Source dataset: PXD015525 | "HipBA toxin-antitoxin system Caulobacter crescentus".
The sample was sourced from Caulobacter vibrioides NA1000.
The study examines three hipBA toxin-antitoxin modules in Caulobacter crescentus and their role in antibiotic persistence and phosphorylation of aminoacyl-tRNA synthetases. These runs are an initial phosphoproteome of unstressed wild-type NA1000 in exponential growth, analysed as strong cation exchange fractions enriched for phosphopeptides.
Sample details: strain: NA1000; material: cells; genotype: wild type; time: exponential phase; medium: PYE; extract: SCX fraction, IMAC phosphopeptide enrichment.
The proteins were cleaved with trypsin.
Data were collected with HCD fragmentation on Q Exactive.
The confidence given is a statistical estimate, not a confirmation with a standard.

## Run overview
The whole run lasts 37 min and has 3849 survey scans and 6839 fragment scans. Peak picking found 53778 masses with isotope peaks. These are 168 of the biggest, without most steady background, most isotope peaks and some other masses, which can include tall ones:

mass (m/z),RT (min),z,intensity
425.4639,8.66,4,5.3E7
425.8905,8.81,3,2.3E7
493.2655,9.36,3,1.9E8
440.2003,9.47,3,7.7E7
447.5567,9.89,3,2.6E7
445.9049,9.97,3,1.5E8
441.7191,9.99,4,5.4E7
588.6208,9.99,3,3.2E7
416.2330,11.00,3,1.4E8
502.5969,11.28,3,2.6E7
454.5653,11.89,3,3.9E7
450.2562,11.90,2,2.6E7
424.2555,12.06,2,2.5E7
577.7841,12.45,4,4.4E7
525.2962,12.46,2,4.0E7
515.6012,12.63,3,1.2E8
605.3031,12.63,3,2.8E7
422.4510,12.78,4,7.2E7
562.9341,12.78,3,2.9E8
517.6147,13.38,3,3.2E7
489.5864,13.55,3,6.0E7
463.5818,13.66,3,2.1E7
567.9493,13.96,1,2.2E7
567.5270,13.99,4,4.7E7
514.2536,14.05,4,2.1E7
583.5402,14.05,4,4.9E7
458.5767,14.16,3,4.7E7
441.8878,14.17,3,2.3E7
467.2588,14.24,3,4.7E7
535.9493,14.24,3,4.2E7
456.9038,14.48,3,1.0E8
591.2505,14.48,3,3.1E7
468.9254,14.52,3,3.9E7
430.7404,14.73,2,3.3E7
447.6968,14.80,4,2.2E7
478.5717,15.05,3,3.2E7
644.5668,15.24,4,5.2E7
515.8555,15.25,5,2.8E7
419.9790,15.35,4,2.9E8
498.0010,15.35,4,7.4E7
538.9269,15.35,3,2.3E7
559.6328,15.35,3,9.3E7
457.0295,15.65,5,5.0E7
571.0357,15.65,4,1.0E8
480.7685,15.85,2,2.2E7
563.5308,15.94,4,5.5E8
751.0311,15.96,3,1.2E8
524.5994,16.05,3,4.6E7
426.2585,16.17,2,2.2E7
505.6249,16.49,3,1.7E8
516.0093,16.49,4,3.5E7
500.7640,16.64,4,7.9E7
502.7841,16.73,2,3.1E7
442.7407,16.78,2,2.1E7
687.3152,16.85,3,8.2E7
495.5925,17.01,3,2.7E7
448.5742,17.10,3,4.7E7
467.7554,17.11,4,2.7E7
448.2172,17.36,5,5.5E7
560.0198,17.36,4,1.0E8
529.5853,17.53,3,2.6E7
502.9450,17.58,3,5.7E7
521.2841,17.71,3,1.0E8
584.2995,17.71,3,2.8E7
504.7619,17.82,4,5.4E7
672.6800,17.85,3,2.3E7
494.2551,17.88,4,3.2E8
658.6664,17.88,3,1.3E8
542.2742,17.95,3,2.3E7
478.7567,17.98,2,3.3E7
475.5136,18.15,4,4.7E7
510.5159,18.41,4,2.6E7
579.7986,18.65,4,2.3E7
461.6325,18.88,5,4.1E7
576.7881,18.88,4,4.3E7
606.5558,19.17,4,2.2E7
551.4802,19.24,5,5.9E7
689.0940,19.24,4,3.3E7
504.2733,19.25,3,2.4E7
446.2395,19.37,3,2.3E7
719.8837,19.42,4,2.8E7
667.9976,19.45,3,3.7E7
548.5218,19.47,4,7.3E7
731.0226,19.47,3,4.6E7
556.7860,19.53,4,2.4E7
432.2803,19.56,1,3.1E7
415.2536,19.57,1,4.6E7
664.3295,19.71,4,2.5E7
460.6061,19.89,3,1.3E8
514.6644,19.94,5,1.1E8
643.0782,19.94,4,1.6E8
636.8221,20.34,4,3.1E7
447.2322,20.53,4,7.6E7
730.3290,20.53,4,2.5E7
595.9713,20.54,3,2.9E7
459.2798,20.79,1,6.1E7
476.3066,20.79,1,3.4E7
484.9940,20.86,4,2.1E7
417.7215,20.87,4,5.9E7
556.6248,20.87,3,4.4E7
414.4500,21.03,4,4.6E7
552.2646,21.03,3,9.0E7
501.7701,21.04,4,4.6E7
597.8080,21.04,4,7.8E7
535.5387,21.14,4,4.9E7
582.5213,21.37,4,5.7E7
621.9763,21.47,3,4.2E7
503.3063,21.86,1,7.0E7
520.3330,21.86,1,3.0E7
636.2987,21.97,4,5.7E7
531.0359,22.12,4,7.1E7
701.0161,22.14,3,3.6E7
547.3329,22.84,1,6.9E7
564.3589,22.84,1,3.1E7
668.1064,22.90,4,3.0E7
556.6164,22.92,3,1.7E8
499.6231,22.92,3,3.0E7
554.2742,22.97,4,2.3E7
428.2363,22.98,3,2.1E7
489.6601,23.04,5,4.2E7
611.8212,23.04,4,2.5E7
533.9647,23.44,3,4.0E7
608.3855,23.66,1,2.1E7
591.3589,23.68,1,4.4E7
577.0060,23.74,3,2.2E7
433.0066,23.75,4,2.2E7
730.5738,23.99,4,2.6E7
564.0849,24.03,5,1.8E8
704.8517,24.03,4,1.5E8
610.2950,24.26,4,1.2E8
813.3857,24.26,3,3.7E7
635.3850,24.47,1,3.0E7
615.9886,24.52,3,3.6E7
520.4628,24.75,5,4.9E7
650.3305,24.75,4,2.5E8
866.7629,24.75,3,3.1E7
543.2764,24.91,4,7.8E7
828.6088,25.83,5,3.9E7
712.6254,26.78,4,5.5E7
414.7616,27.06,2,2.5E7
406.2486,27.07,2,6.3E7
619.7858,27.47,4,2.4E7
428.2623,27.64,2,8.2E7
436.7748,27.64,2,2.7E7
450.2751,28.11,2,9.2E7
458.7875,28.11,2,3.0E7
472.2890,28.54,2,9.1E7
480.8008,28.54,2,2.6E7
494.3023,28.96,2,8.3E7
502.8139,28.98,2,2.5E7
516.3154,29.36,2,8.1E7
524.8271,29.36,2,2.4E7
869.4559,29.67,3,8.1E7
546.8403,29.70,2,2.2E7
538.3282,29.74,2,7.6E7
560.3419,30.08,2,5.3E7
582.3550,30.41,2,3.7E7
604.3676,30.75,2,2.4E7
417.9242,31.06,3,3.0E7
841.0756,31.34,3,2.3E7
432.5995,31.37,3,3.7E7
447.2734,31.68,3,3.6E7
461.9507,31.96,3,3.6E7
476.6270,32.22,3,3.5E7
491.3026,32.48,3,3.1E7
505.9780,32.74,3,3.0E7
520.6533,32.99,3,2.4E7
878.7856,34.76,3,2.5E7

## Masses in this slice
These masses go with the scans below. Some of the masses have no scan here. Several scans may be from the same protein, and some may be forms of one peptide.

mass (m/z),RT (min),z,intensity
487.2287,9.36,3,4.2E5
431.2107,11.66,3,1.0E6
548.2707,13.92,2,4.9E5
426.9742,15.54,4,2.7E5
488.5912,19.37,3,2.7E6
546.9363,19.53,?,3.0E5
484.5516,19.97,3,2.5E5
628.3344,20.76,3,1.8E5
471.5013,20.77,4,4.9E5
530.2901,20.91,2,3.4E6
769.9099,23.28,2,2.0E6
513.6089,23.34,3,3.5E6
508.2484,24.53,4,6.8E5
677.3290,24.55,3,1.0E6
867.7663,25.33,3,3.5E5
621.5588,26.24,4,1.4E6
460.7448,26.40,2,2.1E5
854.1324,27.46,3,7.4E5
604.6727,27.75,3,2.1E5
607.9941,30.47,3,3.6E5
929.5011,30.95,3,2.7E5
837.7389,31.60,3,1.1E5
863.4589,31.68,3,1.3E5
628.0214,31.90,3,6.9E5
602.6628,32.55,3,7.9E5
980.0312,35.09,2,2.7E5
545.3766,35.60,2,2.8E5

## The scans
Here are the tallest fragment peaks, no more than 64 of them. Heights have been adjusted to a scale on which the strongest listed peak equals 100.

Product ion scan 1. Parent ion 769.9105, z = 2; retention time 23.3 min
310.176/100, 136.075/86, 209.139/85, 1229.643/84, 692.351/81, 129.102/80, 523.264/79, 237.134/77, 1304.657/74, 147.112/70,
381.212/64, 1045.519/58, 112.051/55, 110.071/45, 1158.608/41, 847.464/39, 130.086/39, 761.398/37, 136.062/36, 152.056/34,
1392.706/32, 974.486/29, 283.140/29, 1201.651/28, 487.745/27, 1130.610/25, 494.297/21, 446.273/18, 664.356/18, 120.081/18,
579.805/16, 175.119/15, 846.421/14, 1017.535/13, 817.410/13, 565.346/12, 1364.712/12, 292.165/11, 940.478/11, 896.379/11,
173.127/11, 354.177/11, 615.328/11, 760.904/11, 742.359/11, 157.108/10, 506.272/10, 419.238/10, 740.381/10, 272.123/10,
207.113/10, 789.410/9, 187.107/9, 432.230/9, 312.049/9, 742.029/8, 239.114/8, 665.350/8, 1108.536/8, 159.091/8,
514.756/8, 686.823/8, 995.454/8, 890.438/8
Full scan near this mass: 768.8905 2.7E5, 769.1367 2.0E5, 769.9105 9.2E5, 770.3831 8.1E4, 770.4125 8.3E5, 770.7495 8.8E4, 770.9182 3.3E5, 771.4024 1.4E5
Peak identities: y(1) 147.112, y(2) 310.176, y(3) 381.212, y(4) 494.297, y(8) 847.464, b(3) 419.238, b(4) 506.272, b(5) 692.351, b(6) 789.410, b(7) 846.421, b(8) 974.486, b(8)^2+ 487.745, b(9) 1045.519, b(9)^2+ 523.264, b(10) 1158.608, b(10)^2+ 579.805, b(11) 1229.643, b(11)^2+ 615.328, b(12) 1392.706, y(1)-18 129.102, y(1)-17 130.086, y(2)-18 292.165, b(9)-17^2+ 514.756, a(5) 664.356, a(10) 1130.610, a(11) 1201.651, a(12) 1364.712, parent-18^2+ 760.904, parent-17^2+ 761.398, int(VS) 187.107, int(PGQ) 283.140, int(PGQA) 354.177, Imm-Y 136.075, Imm-W 159.091
Candidate: RYVSWPGQALAYK, probability 99%
From: Conserved hypothetical cytosolic protein (CCNA_01109, A0A0H3C8N6)

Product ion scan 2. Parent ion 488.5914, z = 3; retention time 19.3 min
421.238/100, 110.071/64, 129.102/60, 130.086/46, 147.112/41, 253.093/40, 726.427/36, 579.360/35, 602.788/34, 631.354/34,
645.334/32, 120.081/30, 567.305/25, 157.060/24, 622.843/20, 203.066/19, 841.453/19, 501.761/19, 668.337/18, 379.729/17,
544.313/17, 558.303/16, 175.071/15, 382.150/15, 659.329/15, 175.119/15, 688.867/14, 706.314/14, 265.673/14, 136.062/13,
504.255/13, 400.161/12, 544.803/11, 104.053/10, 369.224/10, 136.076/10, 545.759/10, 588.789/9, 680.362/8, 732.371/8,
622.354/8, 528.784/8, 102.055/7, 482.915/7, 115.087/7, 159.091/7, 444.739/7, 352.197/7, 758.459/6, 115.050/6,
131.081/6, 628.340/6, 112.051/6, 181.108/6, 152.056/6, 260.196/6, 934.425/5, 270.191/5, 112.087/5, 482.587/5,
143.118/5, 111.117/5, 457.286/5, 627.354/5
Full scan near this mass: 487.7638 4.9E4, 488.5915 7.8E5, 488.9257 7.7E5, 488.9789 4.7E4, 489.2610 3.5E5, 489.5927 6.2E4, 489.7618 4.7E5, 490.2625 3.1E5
Peak identities: y(1) 147.112, y(2) 260.196, y(4)^2+ 265.673, y(6)^2+ 379.729, y(10)^2+ 631.354, y(10)^3+ 421.238, y(11)^2+ 688.867, b(2) 203.066, b(6) 706.314, b(8) 934.425, b(10)^2+ 602.788, b(11)^2+ 659.329, y(1)-18 129.102, y(1)-17 130.086, y(5)-18 627.354, y(5)-17 628.340, y(10)-18^2+ 622.354, y(10)-17^2+ 622.843, a(2) 175.071, parent-18^3+ 482.587, parent-17^3+ 482.915, int(FRAE) 504.255, Imm-E 102.055, Imm-R-17 112.087, Imm-F 120.081
Candidate: SDFRAEIDRNLK, probability 99%
From: Phosphate acyltransferase (plsX, Q9A8I5)

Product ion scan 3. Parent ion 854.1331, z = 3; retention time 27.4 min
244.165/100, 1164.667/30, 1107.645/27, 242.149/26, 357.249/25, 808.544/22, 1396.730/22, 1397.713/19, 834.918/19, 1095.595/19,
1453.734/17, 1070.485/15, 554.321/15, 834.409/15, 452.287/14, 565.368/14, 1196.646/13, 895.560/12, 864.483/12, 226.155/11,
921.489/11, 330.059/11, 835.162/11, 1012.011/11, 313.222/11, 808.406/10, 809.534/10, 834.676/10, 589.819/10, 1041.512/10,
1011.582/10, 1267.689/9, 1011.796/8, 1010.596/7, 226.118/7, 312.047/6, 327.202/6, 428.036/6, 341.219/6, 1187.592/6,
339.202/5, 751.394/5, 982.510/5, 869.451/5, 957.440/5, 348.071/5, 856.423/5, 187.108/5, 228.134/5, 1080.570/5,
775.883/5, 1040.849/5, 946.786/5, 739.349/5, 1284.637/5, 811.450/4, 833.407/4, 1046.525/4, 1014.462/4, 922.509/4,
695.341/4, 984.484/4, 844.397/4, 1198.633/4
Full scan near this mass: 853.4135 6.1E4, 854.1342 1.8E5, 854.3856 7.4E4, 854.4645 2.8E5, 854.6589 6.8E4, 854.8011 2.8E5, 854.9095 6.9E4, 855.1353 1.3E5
Peak identities: y(2) 244.165, y(3) 357.249, y(7) 808.544, y(8) 895.560, y(9) 1010.596, y(10) 1107.645, y(10)^2+ 554.321, y(11) 1164.667, b(3) 242.149, b(4) 341.219, b(8) 811.450, b(11) 982.510, b(12) 1095.595, b(13) 1196.646, b(14) 1267.689, b(15) 1396.730, b(16) 1453.734, b(18)^2+ 833.407, y(2)-18 226.155, b(13)-18^2+ 589.819, b(25)-18^2+ 1198.633, a(4) 313.222, int(VS) 187.108, int(PQ) 226.118, int(GAV) 228.134, int(GAVV) 327.202, int(PQL) 339.202, int(PQLL) 452.287, int(PQLLI) 565.368
Candidate: IGAVVSFHGGGLTAEGPDSPQLLIPK, probability 99%
From: Carboxymethylenebutenolidase (CCNA_02443, A0A0H3C9S8)

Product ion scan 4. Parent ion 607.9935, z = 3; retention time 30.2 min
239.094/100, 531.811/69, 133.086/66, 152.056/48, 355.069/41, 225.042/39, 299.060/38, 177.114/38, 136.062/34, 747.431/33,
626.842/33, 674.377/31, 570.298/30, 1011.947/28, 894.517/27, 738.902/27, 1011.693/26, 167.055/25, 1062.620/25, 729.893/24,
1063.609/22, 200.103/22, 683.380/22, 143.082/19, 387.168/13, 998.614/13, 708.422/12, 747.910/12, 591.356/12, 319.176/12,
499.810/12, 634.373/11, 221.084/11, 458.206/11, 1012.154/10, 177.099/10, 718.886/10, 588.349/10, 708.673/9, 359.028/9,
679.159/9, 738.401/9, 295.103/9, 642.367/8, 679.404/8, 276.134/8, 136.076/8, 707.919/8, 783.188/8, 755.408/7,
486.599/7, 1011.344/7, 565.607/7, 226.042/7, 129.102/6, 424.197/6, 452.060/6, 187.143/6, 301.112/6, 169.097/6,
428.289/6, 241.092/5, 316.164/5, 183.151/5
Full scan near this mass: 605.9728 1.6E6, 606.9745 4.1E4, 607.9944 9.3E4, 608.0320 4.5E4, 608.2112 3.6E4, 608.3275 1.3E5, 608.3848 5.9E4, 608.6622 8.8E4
Peak identities: y(5) 634.373, y(7) 894.517, y(9) 1062.620, y(9)^2+ 531.811, y(10)^2+ 588.349, y(12)^2+ 674.377, y(13)^2+ 738.401, b(2) 143.082, b(3) 200.103, y(1)-18 129.102, y(9)-64 998.614, y(9)-64^2+ 499.810, y(13)-17^2+ 729.893, b(5)-17 458.206, int(AGF) 276.134, int(QGD) 301.112, int(PAF) 316.164
Candidate: AAGFQGDLPAFIAM(+15.99)LRK, probability 99%
From: Conserved hypothetical cytosolic protein (CCNA_01109, A0A0H3C8N6)

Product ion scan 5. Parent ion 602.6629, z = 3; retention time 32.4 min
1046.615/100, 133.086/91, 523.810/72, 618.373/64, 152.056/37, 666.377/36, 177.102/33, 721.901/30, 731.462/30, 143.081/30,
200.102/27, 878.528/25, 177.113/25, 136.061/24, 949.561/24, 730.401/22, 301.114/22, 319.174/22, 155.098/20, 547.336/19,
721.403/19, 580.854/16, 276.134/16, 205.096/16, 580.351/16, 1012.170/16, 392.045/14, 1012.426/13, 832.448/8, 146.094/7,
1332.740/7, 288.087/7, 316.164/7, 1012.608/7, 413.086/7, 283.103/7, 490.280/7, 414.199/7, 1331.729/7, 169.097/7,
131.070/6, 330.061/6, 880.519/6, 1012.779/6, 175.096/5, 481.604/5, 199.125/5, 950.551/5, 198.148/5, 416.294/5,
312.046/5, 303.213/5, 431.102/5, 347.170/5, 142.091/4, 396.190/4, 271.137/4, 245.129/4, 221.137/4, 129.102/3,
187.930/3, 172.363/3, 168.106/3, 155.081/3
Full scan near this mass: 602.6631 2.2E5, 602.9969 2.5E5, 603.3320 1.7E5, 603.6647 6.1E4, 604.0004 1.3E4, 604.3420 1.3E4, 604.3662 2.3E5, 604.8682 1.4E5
Compared with scan 4, the neutral mass is about 15.99 Da lighter. Recurring here: that scan's b(2) and b(3). Moved by the same mass, divided by the ion's charge: scan 4's y(5) to 618.373, y(7) to 878.528, y(9) to 1046.615, y(9)^2+ to 523.810, y(10)^2+ to 580.351.
Peak identities: y(2) 303.213, y(3) 416.294, y(4) 547.336, y(5) 618.373, y(6) 731.462, y(7) 878.528, y(8) 949.561, y(9) 1046.615, y(9)^2+ 523.810, y(10)^2+ 580.351, y(12)^2+ 666.377, y(13)^2+ 730.401, y(15)^2+ 832.448, b(2) 143.081, b(3) 200.102, b(4) 347.170, y(1)-18 129.102, y(13)-18^2+ 721.403, a(4) 319.174, int(PA) 169.097, int(GF-28) 177.102, int(GF) 205.096, int(ML) 245.129, int(FQ) 276.134, int(QGD) 301.114, int(PAF) 316.164, int(QGDL) 414.199, y(10)^2+ M+1 580.854, y(13)-18^2+ M+1 721.901
Candidate: AAGFQGDLPAFIAMLRK, probability 99%
From: Conserved hypothetical cytosolic protein (CCNA_01109, A0A0H3C8N6)

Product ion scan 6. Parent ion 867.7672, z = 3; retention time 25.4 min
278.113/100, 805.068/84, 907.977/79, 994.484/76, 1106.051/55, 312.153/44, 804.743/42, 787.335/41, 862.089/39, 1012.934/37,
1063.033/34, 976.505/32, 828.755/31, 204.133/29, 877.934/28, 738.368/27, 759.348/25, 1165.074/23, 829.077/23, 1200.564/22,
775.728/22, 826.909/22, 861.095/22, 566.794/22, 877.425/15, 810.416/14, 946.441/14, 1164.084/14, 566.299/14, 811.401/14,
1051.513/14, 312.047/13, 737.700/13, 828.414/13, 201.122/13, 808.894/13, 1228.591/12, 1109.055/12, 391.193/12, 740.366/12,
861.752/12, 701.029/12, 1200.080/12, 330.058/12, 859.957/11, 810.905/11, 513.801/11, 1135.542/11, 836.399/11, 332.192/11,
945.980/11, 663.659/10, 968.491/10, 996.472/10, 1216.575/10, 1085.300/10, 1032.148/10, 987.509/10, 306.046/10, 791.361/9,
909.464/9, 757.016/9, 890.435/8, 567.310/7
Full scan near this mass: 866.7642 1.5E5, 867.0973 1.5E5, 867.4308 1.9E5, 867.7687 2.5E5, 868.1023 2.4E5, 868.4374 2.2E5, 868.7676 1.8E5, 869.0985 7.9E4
Peak identities: y(2) 204.133, y(4) 332.192, y(11)^2+ 513.801, y(18)^2+ 907.977, y(19)^2+ 976.505, y(22)^2+ 1106.051, y(22)^3+ 737.700, b(2) 278.113, b(3) 391.193, b(7) 787.335, b(21)^2+ 1135.542, parent-18^3+ 861.752, parent-17^3+ 862.089
Candidate: YNISGDHPVWSGFDRPITGGLGAGK, probability 90%
From: TonB-dependent receptor (CCNA_01021, A0A0H3C6A4)

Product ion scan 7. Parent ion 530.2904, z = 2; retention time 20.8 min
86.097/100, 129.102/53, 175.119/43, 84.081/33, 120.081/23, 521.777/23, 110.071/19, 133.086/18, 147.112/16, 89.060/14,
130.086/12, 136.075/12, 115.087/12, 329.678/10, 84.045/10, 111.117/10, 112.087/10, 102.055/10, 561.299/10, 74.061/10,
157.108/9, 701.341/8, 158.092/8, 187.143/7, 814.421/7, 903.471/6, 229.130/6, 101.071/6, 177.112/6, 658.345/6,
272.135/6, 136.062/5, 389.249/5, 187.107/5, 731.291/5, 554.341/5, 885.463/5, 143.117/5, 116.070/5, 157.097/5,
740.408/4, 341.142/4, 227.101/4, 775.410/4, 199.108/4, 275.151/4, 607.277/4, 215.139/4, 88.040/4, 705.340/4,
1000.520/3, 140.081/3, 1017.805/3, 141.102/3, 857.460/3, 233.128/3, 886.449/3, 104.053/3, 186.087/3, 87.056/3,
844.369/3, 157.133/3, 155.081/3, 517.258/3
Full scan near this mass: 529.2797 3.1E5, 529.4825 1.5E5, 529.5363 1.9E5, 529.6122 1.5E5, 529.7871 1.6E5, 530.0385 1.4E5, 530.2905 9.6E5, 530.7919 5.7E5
Peak identities: y(1) 175.119, y(6) 740.408, y(7) 903.471, b(5) 701.341, b(6) 814.421, b(7) 885.463, y(1)-18 157.108, y(1)-17 158.092, y(2)-17 229.130, y(7)-17 886.449, a(7) 857.460, parent-17^2+ 521.777, Imm-L/I 86.097, Imm-R-17 112.087, Imm-F 120.081, Imm-Y 136.075
Candidate: RYYAFLAR, probability 98%
From: Conserved hypothetical cytosolic protein (CCNA_01109, A0A0H3C8N6)

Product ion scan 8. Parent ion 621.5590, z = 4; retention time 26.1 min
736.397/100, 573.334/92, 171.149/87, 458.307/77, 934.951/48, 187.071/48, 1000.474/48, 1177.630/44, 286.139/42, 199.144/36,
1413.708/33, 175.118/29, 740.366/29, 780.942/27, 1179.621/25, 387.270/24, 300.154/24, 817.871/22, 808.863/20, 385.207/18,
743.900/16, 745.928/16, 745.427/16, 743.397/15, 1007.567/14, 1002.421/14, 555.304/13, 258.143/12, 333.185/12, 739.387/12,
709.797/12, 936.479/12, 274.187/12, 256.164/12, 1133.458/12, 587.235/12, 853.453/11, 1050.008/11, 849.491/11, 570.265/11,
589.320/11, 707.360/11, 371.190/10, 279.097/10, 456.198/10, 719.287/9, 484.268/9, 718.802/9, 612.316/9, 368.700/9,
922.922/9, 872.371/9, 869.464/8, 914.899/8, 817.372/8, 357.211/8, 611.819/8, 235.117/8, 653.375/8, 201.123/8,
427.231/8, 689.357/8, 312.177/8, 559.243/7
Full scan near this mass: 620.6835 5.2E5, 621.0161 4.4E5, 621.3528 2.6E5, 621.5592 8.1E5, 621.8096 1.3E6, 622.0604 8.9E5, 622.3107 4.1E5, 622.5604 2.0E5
Peak identities: y(1) 175.118, y(2) 274.187, y(3) 387.270, y(4) 458.307, y(5) 573.334, y(6) 736.397, y(6)^2+ 368.700, y(13) 1413.708, y(13)^2+ 707.360, y(17)^2+ 934.951, y(18)^2+ 1000.474, y(19)^2+ 1050.008, b(2) 199.144, b(3) 256.164, b(4) 385.207, b(16)^2+ 817.871, b(16)-18^2+ 808.863, a(2) 171.149, a(4) 357.211, int(GE) 187.071, int(SI) 201.123, int(HP) 235.117, int(YD) 279.097, int(VGE) 286.139, int(DAL) 300.154, int(GNFH) 456.198
Candidate: VVGEVMGNFHPHGDASIYDALVR, probability 99%
From: DNA topoisomerase 4 subunit A (parC, O54478)

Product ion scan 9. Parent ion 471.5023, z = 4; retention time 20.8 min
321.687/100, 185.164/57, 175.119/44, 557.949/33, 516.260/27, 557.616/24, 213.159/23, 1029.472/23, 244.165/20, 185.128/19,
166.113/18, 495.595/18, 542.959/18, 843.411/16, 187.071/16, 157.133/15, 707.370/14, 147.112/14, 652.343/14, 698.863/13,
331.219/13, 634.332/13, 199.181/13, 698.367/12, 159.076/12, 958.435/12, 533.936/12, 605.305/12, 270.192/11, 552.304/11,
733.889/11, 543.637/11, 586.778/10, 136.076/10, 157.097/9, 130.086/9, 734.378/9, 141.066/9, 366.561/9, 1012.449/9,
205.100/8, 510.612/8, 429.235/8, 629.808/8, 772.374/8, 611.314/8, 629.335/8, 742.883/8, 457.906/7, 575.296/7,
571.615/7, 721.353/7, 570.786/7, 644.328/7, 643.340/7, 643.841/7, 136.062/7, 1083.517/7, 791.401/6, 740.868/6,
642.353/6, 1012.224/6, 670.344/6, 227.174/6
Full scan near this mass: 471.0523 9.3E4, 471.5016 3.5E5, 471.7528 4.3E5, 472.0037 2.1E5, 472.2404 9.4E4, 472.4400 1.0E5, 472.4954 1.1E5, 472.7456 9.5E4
Peak identities: y(1) 175.119, y(2) 331.219, y(2)^2+ 166.113, y(5)^2+ 321.687, y(10)^2+ 643.340, y(12)^2+ 707.370, y(13)^2+ 742.883, y(13)^3+ 495.595, y(14)^3+ 533.936, y(15)^3+ 557.616, b(2) 213.159, y(10)-18^2+ 634.332, y(11)-17^2+ 670.344, y(12)-18^2+ 698.367, y(12)-17^2+ 698.863, y(13)-18^2+ 733.889, y(13)-17^2+ 734.378, y(14)-18^2+ 791.401, a(2) 185.164, int(AS-18) 141.066, int(LA-28) 157.133, int(AS) 159.076, int(LA) 185.128, int(AD) 187.071, y(15)^3+ M+1 557.949, y(10)^2+ M+1 643.841
Candidate: VLADAGASVWRDPVDRR, probability 99%
From: Pectate lyase (CCNA_03254, A0A0H3CB70)

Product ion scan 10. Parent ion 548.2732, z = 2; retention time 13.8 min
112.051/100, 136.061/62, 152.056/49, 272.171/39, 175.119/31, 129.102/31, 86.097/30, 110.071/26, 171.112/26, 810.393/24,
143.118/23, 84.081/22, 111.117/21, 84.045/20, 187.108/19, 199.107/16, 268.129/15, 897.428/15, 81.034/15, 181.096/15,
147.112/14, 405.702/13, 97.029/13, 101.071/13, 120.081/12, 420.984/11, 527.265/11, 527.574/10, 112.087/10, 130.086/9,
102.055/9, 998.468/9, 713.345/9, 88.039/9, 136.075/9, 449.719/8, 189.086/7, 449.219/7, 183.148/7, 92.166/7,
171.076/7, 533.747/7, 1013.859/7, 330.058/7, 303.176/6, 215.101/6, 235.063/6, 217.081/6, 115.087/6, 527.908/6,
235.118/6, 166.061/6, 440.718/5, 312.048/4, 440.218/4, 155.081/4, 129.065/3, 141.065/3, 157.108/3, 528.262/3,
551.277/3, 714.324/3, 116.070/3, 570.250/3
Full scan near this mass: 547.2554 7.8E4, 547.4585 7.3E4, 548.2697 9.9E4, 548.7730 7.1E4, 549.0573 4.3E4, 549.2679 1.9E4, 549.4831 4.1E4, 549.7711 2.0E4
Peak identities: y(1) 175.119, y(2) 303.176, y(4) 527.265, y(5) 713.345, y(6) 810.393, y(6)^2+ 405.702, y(7) 897.428, y(7)^2+ 449.219, y(8) 998.468, b(2) 199.107, y(1)-18 157.108, y(7)-18^2+ 440.218, b(2)-18 181.096, b(3)-18 268.129, a(2) 171.112, Imm-Q-17 84.045, Imm-Q 101.071, Imm-H 110.071, Imm-R-17 112.087, y(7)^2+ M+1 449.719
Candidate: PTSPWSHQR, probability 99%
From: AIM24 family protein (CCNA_01172, A0A0H3C5S8)

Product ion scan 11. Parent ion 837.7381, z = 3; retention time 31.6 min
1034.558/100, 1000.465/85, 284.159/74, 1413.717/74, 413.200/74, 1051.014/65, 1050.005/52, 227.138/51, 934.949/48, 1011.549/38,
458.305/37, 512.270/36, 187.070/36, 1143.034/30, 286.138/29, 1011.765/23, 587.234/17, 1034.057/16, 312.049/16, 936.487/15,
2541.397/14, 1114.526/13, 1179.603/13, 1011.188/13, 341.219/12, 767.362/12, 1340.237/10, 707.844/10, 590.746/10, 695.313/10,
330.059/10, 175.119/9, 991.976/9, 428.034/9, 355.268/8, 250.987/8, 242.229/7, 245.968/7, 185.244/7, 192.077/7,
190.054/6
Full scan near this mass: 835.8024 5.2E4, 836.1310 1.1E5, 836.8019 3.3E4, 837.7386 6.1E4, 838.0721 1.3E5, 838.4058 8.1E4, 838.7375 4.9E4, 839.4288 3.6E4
Peak identities: y(1) 175.119, y(4) 458.305, y(11) 1179.603, y(13) 1413.717, y(17)^2+ 934.949, y(18)^2+ 1000.465, y(19)^2+ 1050.005, y(20)^2+ 1114.526, y(21)^2+ 1143.034, b(2) 227.138, b(3) 284.159, b(4) 413.200, b(5) 512.270, b(13)^2+ 695.313, y(14)-17^2+ 767.362, int(GE) 187.070, int(VGE) 286.138
Candidate: (+27.99)-VVGEVMGNFHPHGDASIYDALVR, probability 40%
From: DNA topoisomerase 4 subunit A (parC, O54478), if the peptide is right

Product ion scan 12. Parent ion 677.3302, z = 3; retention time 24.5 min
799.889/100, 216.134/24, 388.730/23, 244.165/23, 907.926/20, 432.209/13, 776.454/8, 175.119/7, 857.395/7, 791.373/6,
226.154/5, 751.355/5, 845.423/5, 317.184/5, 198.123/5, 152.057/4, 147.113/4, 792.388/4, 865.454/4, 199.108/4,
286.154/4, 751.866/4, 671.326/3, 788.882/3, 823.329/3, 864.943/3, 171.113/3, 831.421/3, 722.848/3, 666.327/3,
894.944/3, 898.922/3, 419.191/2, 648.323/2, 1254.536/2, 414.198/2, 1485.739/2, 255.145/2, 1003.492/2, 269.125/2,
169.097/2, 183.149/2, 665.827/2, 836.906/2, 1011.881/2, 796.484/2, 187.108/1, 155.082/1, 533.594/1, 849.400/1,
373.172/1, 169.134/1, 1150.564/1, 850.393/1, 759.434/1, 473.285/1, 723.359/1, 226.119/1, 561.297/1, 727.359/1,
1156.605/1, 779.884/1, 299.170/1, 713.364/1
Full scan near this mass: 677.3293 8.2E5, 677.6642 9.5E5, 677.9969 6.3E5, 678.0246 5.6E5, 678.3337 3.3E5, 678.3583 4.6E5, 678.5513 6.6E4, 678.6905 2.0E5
Peak identities: y(1) 175.119, y(4) 473.285, y(6) 776.454, y(6)^2+ 388.730, y(10)^2+ 665.827, y(11)^2+ 722.848, y(12)^2+ 751.355, y(13)^2+ 799.889, y(14)^2+ 857.395, y(15)^2+ 907.926, b(2) 216.134, b(3) 317.184, b(4) 432.209, b(11) 1254.536, y(2)-17 286.154, y(6)-17 759.434, y(8)-17 1003.492, y(9)-17 1150.564, y(13)-17^2+ 791.373, y(15)-18^2+ 898.922, b(2)-18 198.123, b(2)-17 199.108, b(3)-18 299.170, b(4)-18 414.198, parent-18^3+ 671.326, int(PG) 155.082, int(LG) 171.113, int(PGN) 269.125, y(10)^2+ M+1 666.327
Candidate: SKTDPGNYFEDFRLGQR, probability 99%
From: Dehydrogenase with MaoC-like domain/dehydrogenase with MaoC-like domain (CCNA_03771, A0A0H3CE00)

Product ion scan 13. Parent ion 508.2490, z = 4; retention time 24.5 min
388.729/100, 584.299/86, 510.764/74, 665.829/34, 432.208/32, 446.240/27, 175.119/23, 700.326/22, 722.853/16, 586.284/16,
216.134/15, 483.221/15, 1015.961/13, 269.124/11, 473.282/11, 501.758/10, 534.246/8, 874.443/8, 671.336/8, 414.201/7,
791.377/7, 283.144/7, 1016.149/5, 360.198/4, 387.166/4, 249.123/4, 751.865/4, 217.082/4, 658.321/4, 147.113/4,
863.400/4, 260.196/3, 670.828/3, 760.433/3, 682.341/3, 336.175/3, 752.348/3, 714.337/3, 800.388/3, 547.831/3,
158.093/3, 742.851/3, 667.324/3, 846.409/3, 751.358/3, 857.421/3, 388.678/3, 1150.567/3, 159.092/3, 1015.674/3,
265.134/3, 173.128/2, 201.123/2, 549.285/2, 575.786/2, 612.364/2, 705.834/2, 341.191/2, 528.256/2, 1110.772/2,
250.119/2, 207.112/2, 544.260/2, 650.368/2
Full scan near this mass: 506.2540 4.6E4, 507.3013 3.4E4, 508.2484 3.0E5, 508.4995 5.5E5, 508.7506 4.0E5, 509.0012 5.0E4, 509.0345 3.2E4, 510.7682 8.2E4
Same neutral mass as scan 12, in a different charge state and at about the same time. Recurring here: scan 12's b(2), b(4), y(1), y(4), y(6)^2+, y(10)^2+, y(11)^2+ and y(12)^2+.
Peak identities: y(1) 175.119, y(3) 360.198, y(4) 473.282, y(6)^2+ 388.729, y(7)^2+ 446.240, y(8)^2+ 510.764, y(9)^2+ 584.299, y(10)^2+ 665.829, y(11)^2+ 722.853, y(12)^2+ 751.358, b(2) 216.134, b(3)^2+ 159.092, b(4) 432.208, b(5)^2+ 265.134, b(6) 586.284, b(7) 700.326, y(1)-17 158.093, y(8)-18^2+ 501.758, y(9)-17 1150.567, y(9)-17^2+ 575.786, y(11)-17^2+ 714.337, y(12)-17^2+ 742.851, y(13)-17^2+ 791.377, b(4)-18 414.201, int(TD) 217.082, int(PGN) 269.124, y(12)^2+ M+1 751.865
Candidate: SKTDPGNYFEDFRLGQR, probability 99%
From: Dehydrogenase with MaoC-like domain/dehydrogenase with MaoC-like domain (CCNA_03771, A0A0H3CE00)

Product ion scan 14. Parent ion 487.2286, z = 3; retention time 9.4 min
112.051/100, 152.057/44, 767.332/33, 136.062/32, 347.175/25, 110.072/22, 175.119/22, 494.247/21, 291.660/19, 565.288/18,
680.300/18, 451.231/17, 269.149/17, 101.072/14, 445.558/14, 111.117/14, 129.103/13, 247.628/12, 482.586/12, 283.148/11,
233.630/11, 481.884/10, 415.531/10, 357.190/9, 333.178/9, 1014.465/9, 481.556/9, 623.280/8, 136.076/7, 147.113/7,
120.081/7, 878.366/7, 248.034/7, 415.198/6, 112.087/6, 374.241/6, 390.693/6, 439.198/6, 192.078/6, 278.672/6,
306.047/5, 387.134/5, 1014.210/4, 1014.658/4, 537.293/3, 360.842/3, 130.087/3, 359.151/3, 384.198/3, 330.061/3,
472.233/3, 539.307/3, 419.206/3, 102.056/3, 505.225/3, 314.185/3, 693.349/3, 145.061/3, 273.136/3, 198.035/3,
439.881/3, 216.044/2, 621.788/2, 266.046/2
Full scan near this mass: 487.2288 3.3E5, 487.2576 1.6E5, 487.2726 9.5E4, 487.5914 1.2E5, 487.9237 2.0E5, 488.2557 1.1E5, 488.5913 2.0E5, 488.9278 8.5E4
Peak identities: y(1) 175.119, y(3) 451.231, y(5) 623.280, y(6) 680.300, y(7) 767.332, b(3) 357.190, b(4) 494.247, b(4)^2+ 247.628, b(5) 565.288, b(5)^2+ 283.148, b(6) 693.349, b(6)^2+ 347.175, b(7)^2+ 390.693, b(8)^2+ 419.206, b(10)^2+ 505.225, y(8)-17 878.366, y(11)-17^2+ 621.788, b(9)-17^2+ 439.198, a(5) 537.293, parent-17^3+ 481.556, Imm-Q 101.072, Imm-E 102.056, Imm-H 110.072, Imm-R-17 112.087, Imm-F 120.081
Candidate: AERHAQSGGDFER, probability 99%
From: Phosphohistidine phosphatase SixA (sixA, A0A0H3C5R5)

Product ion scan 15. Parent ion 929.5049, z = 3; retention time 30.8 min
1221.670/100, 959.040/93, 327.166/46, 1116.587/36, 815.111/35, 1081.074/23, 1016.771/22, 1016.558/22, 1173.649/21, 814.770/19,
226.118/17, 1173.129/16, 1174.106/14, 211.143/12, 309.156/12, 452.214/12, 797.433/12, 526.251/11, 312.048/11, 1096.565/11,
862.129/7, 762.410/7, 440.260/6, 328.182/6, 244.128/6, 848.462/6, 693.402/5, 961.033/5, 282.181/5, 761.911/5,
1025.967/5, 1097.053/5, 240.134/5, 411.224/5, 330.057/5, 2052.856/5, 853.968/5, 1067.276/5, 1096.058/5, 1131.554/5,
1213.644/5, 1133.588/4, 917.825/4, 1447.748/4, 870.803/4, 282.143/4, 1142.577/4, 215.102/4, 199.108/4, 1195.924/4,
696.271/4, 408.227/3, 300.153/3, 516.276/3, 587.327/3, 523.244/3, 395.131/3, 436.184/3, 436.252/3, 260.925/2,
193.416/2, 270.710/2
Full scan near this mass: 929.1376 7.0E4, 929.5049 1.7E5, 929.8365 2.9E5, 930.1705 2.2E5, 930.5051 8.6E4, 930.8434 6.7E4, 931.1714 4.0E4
Peak identities: y(14)^2+ 761.911, y(15)^2+ 797.433, y(16)^2+ 853.968, y(18)^2+ 959.040, y(19)^2+ 1016.558, y(20)^2+ 1081.074, y(21)^2+ 1116.587, y(22)^2+ 1173.129, y(23)^2+ 1221.670, y(24)^3+ 848.462, b(3) 244.128, b(3)-18 226.118, b(4)-18 327.166, int(TP) 199.108, int(PL) 211.143, int(TTP-18) 282.143, int(PLA) 282.181, int(TTP) 300.153, int(PLAE) 411.224, int(PLAED) 526.251, y(14)^2+ M+1 762.410
Candidate: AATTPLAEDPLLAPLRNLPAGMPEATR, probability 90%
From: Conserved hypothetical cytosolic protein (CCNA_01109, A0A0H3C8N6)

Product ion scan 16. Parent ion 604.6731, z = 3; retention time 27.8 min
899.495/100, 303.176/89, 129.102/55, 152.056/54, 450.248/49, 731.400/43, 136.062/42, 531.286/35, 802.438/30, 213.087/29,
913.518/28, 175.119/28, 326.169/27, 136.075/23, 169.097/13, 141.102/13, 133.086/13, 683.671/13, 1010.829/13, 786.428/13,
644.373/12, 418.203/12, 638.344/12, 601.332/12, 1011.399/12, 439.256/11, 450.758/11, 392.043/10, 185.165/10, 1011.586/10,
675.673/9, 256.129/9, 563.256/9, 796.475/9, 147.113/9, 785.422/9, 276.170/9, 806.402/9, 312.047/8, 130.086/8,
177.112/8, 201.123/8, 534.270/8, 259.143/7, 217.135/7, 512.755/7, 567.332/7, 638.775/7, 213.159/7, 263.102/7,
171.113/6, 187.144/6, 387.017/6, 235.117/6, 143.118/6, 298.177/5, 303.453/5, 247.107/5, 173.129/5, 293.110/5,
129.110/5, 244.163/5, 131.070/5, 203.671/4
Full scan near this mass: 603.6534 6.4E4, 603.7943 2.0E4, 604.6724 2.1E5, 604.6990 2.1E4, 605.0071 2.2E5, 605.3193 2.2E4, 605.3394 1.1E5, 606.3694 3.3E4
Peak identities: y(1) 175.119, y(2) 303.176, y(3) 418.203, y(4) 531.286, y(5) 644.373, y(6) 731.400, y(7) 802.438, y(8) 899.495, y(8)^2+ 450.248, b(2) 276.170, b(5) 601.332, b(8) 913.518, y(7)-17 785.422, b(2)-17 259.143, int(AP-28) 141.102, int(AP) 169.097, int(SL-28) 173.129, int(SL) 201.123, int(PD) 213.087, int(PAS) 256.129, int(PDI) 326.169, int(PDIL) 439.256, int(PDILQA) 638.344
Candidate: FKPDILQAPASLLDQR, probability 99%
From: Bifunctional regulator KidO (kidO, A0A0H3CDS3)

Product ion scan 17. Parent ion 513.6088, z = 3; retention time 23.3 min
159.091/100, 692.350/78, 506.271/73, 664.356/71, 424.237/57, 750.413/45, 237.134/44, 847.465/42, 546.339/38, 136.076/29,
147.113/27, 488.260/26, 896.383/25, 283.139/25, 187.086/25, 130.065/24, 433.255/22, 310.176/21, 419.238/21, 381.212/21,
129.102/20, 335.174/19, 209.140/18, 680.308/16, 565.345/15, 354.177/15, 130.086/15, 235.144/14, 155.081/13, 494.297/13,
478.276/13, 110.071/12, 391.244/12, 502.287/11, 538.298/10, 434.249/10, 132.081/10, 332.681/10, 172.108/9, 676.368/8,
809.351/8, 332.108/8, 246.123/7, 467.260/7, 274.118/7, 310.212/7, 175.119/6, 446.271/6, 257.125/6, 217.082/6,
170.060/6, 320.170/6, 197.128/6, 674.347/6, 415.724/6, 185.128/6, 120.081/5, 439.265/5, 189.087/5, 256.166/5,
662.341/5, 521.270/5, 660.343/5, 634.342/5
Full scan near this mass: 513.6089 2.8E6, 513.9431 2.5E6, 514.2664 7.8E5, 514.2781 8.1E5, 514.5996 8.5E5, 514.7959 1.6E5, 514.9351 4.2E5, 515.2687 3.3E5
Same neutral mass as scan 1, at another charge and at about the same time. Shared peaks include that scan's b(3), b(4), b(5), y(1), y(2), y(3), y(4) and y(8).
Peak identities: y(1) 147.113, y(2) 310.176, y(3) 381.212, y(4) 494.297, y(7) 750.413, y(8) 847.465, y(8)^2+ 424.237, b(2) 320.170, b(3) 419.238, b(4) 506.271, b(5) 692.350, y(1)-18 129.102, y(1)-17 130.086, y(6)-17 676.368, y(8)-17^2+ 415.724, b(4)-18 488.260, a(3) 391.244, a(4) 478.276, a(5) 664.356, int(PG) 155.081, int(AL) 185.128, int(SW-28) 246.123, int(ALA) 256.166, int(GQA) 257.125, int(SW) 274.118, int(PGQ) 283.139, int(PGQA) 354.177, int(PGQAL) 467.260, int(PGQALA) 538.298, Imm-Y 136.076, Imm-W 159.091
Candidate: RYVSWPGQALAYK, probability 99%
From: Conserved hypothetical cytosolic protein (CCNA_01109, A0A0H3C8N6)
Probably co-isolated: HVPVLVSEDMVGMK (3+, m/z 514.27): b(2) 237.134, y(3) 335.174, b(4) 433.255, b(5) 546.339, y(6) 680.308, y(7) 809.351, y(8) 896.383

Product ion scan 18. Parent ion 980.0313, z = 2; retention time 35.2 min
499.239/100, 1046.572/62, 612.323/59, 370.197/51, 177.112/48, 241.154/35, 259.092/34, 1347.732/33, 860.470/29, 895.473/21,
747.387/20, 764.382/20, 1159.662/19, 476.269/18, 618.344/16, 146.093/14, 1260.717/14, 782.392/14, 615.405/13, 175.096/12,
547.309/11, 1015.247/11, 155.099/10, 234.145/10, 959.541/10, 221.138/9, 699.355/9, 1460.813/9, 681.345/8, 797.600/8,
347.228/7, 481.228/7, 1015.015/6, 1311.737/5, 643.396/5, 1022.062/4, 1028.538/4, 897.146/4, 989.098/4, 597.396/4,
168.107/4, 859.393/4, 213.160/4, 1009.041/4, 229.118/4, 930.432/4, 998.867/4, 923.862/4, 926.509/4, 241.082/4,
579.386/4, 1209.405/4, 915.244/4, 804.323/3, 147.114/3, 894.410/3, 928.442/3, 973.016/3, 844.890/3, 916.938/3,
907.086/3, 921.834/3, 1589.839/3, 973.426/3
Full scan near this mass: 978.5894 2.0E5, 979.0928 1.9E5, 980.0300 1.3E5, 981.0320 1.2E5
Peak identities: y(1) 147.114, y(2) 234.145, y(3) 347.228, y(4) 476.269, y(5) 547.309, y(6) 618.344, y(7) 747.387, y(8) 860.470, y(9) 959.541, y(10) 1046.572, y(11) 1159.662, y(13) 1347.732, y(14) 1460.813, b(2) 241.154, b(3) 370.197, b(4) 499.239, b(5) 612.323, b(6) 699.355, b(4)-18 481.228, b(6)-18 681.345, b(7)-18 782.392, b(8)-18 895.473, a(2) 213.160, int(VE) 229.118, int(EE-18) 241.082, int(EE) 259.092
Candidate: (+27.99)-LVEELSTLSVLEAAELSK, probability 90%
From: Large ribosomal subunit protein bL12 (rplL, B8GZW2)

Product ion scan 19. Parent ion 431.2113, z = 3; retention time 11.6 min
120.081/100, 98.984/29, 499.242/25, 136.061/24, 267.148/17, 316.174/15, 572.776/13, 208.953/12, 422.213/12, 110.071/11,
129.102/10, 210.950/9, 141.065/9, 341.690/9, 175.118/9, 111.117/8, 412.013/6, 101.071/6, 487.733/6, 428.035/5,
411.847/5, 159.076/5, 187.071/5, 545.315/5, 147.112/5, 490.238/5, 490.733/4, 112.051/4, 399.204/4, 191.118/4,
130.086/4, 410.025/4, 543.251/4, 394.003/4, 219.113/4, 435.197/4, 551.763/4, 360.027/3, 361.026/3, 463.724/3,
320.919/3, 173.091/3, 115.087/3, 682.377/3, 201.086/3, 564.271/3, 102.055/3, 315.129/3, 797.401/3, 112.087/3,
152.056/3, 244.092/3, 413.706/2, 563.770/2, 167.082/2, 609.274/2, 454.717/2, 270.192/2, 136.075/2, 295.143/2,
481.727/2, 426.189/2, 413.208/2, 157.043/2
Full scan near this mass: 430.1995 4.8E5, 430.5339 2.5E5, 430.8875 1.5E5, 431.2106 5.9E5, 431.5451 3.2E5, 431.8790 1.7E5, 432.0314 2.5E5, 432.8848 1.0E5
Peak identities: y(1) 147.112, y(4) 545.315, y(5) 682.377, y(5)^2+ 341.690, y(6) 797.401, y(6)^2+ 399.204, y(7)^2+ 463.724, y(8)^2+ 499.242, y(9)^2+ 572.776, b(2) 295.143, y(1)-18 129.102, y(1)-17 130.086, y(7)-18^2+ 454.717, y(8)-18^2+ 490.238, y(8)-17^2+ 490.733, y(9)-18^2+ 563.770, a(2) 267.148, int(AE-28) 173.091, int(FA-28) 191.118, int(AE) 201.086, int(FA) 219.113, Imm-Q 101.071, Imm-E 102.055, Imm-H 110.071, Imm-R-17 112.087, Imm-F 120.081, y(9)-18^2+ M+1 564.271
Candidate: FFAEDHNRQK, probability 99%
From: DNA ligase (ligA, B8H5Y7)

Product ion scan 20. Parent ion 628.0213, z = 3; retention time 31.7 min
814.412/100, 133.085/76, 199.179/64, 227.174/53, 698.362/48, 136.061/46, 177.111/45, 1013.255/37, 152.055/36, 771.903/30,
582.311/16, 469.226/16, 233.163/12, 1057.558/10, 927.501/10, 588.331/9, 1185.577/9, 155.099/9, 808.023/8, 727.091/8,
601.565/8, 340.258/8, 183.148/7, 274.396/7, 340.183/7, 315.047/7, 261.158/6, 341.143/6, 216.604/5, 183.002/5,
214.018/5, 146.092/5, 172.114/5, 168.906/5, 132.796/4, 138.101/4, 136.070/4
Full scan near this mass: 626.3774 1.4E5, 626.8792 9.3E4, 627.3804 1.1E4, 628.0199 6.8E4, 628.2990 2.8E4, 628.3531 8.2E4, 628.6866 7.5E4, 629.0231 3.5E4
Peak identities: y(5) 588.331, y(7) 814.412, y(8) 927.501, y(10) 1185.577, y(12)^2+ 698.362, y(13)^2+ 771.903, b(2) 227.174, b(3) 340.258, a(2) 199.179, int(IF-28) 233.163, int(IF) 261.158, int(PLE) 340.183, int(PLEE) 469.226, int(PLEEL) 582.311
Candidate: ILIFPLEELPEMPRGK, probability 90%
From: DNA topoisomerase 4 subunit A (parC, O54478)

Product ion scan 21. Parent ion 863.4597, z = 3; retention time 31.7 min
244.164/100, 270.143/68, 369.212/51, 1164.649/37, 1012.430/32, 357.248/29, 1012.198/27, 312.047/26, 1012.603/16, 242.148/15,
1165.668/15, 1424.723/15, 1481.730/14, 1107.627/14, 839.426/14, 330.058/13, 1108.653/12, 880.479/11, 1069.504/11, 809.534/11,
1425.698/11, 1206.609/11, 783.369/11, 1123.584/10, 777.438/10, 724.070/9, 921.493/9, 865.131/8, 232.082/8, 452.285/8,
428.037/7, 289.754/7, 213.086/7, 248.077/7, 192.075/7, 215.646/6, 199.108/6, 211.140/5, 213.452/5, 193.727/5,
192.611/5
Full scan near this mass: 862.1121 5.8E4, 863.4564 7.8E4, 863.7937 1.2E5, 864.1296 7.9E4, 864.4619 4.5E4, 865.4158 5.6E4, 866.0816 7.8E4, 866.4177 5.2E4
Peak identities: y(2) 244.164, y(3) 357.248, y(10) 1107.627, y(11) 1164.649, b(2) 199.108, b(3) 270.143, b(4) 369.212, b(8) 839.426, b(12) 1123.584, b(15) 1424.723, b(16) 1481.730, b(13)-18 1206.609, a(3) 242.148, int(PD) 213.086, int(PQLL) 452.285
Candidate: (+27.99)-IGAVVSFHGGGLTAEGPDSPQLLIPK, probability 35%
From: Carboxymethylenebutenolidase (CCNA_02443, A0A0H3C9S8), if the peptide is right

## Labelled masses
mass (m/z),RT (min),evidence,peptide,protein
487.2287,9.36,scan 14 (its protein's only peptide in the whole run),AERHAQSGGDFER,sixA (rests on one peptide)
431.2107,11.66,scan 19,FFAEDHNRQK,ligA
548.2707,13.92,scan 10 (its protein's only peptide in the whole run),PTSPWSHQR,AIM24 family protein (A0A0H3C5S8) (rests on one peptide)
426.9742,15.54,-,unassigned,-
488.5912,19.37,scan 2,SDFRAEIDRNLK,plsX
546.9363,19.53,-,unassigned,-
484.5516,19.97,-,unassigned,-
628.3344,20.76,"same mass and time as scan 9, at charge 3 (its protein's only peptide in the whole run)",VLADAGASVWRDPVDRR,Pectate lyase (A0A0H3CB70) (rests on one peptide)
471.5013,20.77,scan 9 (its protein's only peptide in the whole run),VLADAGASVWRDPVDRR,Pectate lyase (A0A0H3CB70) (rests on one peptide)
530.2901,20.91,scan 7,RYYAFLAR,Conserved hypothetical cytosolic protein (A0A0H3C8N6)
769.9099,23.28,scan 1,RYVSWPGQALAYK,Conserved hypothetical cytosolic protein (A0A0H3C8N6)
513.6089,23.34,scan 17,RYVSWPGQALAYK,Conserved hypothetical cytosolic protein (A0A0H3C8N6)
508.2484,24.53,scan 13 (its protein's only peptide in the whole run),SKTDPGNYFEDFRLGQR,Dehydrogenase with MaoC-like domain/dehydrogenase with MaoC-like domain (A0A0H3CE00) (rests on one peptide)
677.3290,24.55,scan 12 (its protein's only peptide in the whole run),SKTDPGNYFEDFRLGQR,Dehydrogenase with MaoC-like domain/dehydrogenase with MaoC-like domain (A0A0H3CE00) (rests on one peptide)
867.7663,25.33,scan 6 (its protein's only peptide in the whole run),YNISGDHPVWSGFDRPITGGLGAGK,TonB-dependent receptor (A0A0H3C6A4) (rests on one peptide)
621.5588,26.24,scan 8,VVGEVMGNFHPHGDASIYDALVR,parC
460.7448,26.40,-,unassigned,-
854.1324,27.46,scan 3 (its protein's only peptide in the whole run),IGAVVSFHGGGLTAEGPDSPQLLIPK,Carboxymethylenebutenolidase (A0A0H3C9S8) (rests on one peptide)
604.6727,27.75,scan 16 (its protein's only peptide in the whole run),FKPDILQAPASLLDQR,kidO (rests on one peptide)
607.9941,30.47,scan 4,AAGFQGDLPAFIAM(+15.99)LRK,Conserved hypothetical cytosolic protein (A0A0H3C8N6)
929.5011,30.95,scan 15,AATTPLAEDPLLAPLRNLPAGMPEATR,Conserved hypothetical cytosolic protein (A0A0H3C8N6)
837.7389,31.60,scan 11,(+27.99)-VVGEVMGNFHPHGDASIYDALVR (only a guess),"parC, if the peptide is right"
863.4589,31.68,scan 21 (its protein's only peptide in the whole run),(+27.99)-IGAVVSFHGGGLTAEGPDSPQLLIPK (only a guess),"Carboxymethylenebutenolidase (A0A0H3C9S8), if the peptide is right (rests on one peptide)"
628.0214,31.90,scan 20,ILIFPLEELPEMPRGK,parC
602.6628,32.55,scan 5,AAGFQGDLPAFIAMLRK,Conserved hypothetical cytosolic protein (A0A0H3C8N6)
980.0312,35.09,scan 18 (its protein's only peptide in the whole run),(+27.99)-LVEELSTLSVLEAAELSK,rplL (rests on one peptide)
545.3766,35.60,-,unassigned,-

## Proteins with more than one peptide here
- Scans 1, 4, 5, 7, 15 and 17: 4 peptides of Conserved hypothetical cytosolic protein (CCNA_01109, A0A0H3C8N6). These scans cover residues 193-219, 267-274, 307-323 and 520-532 of its 596 residues.
- Scans 8 and 20: 2 peptides of DNA topoisomerase 4 subunit A (parC, O54478). These scans cover residues 79-101 and 678-693 of its 759 residues. Scan 11 may belong here too.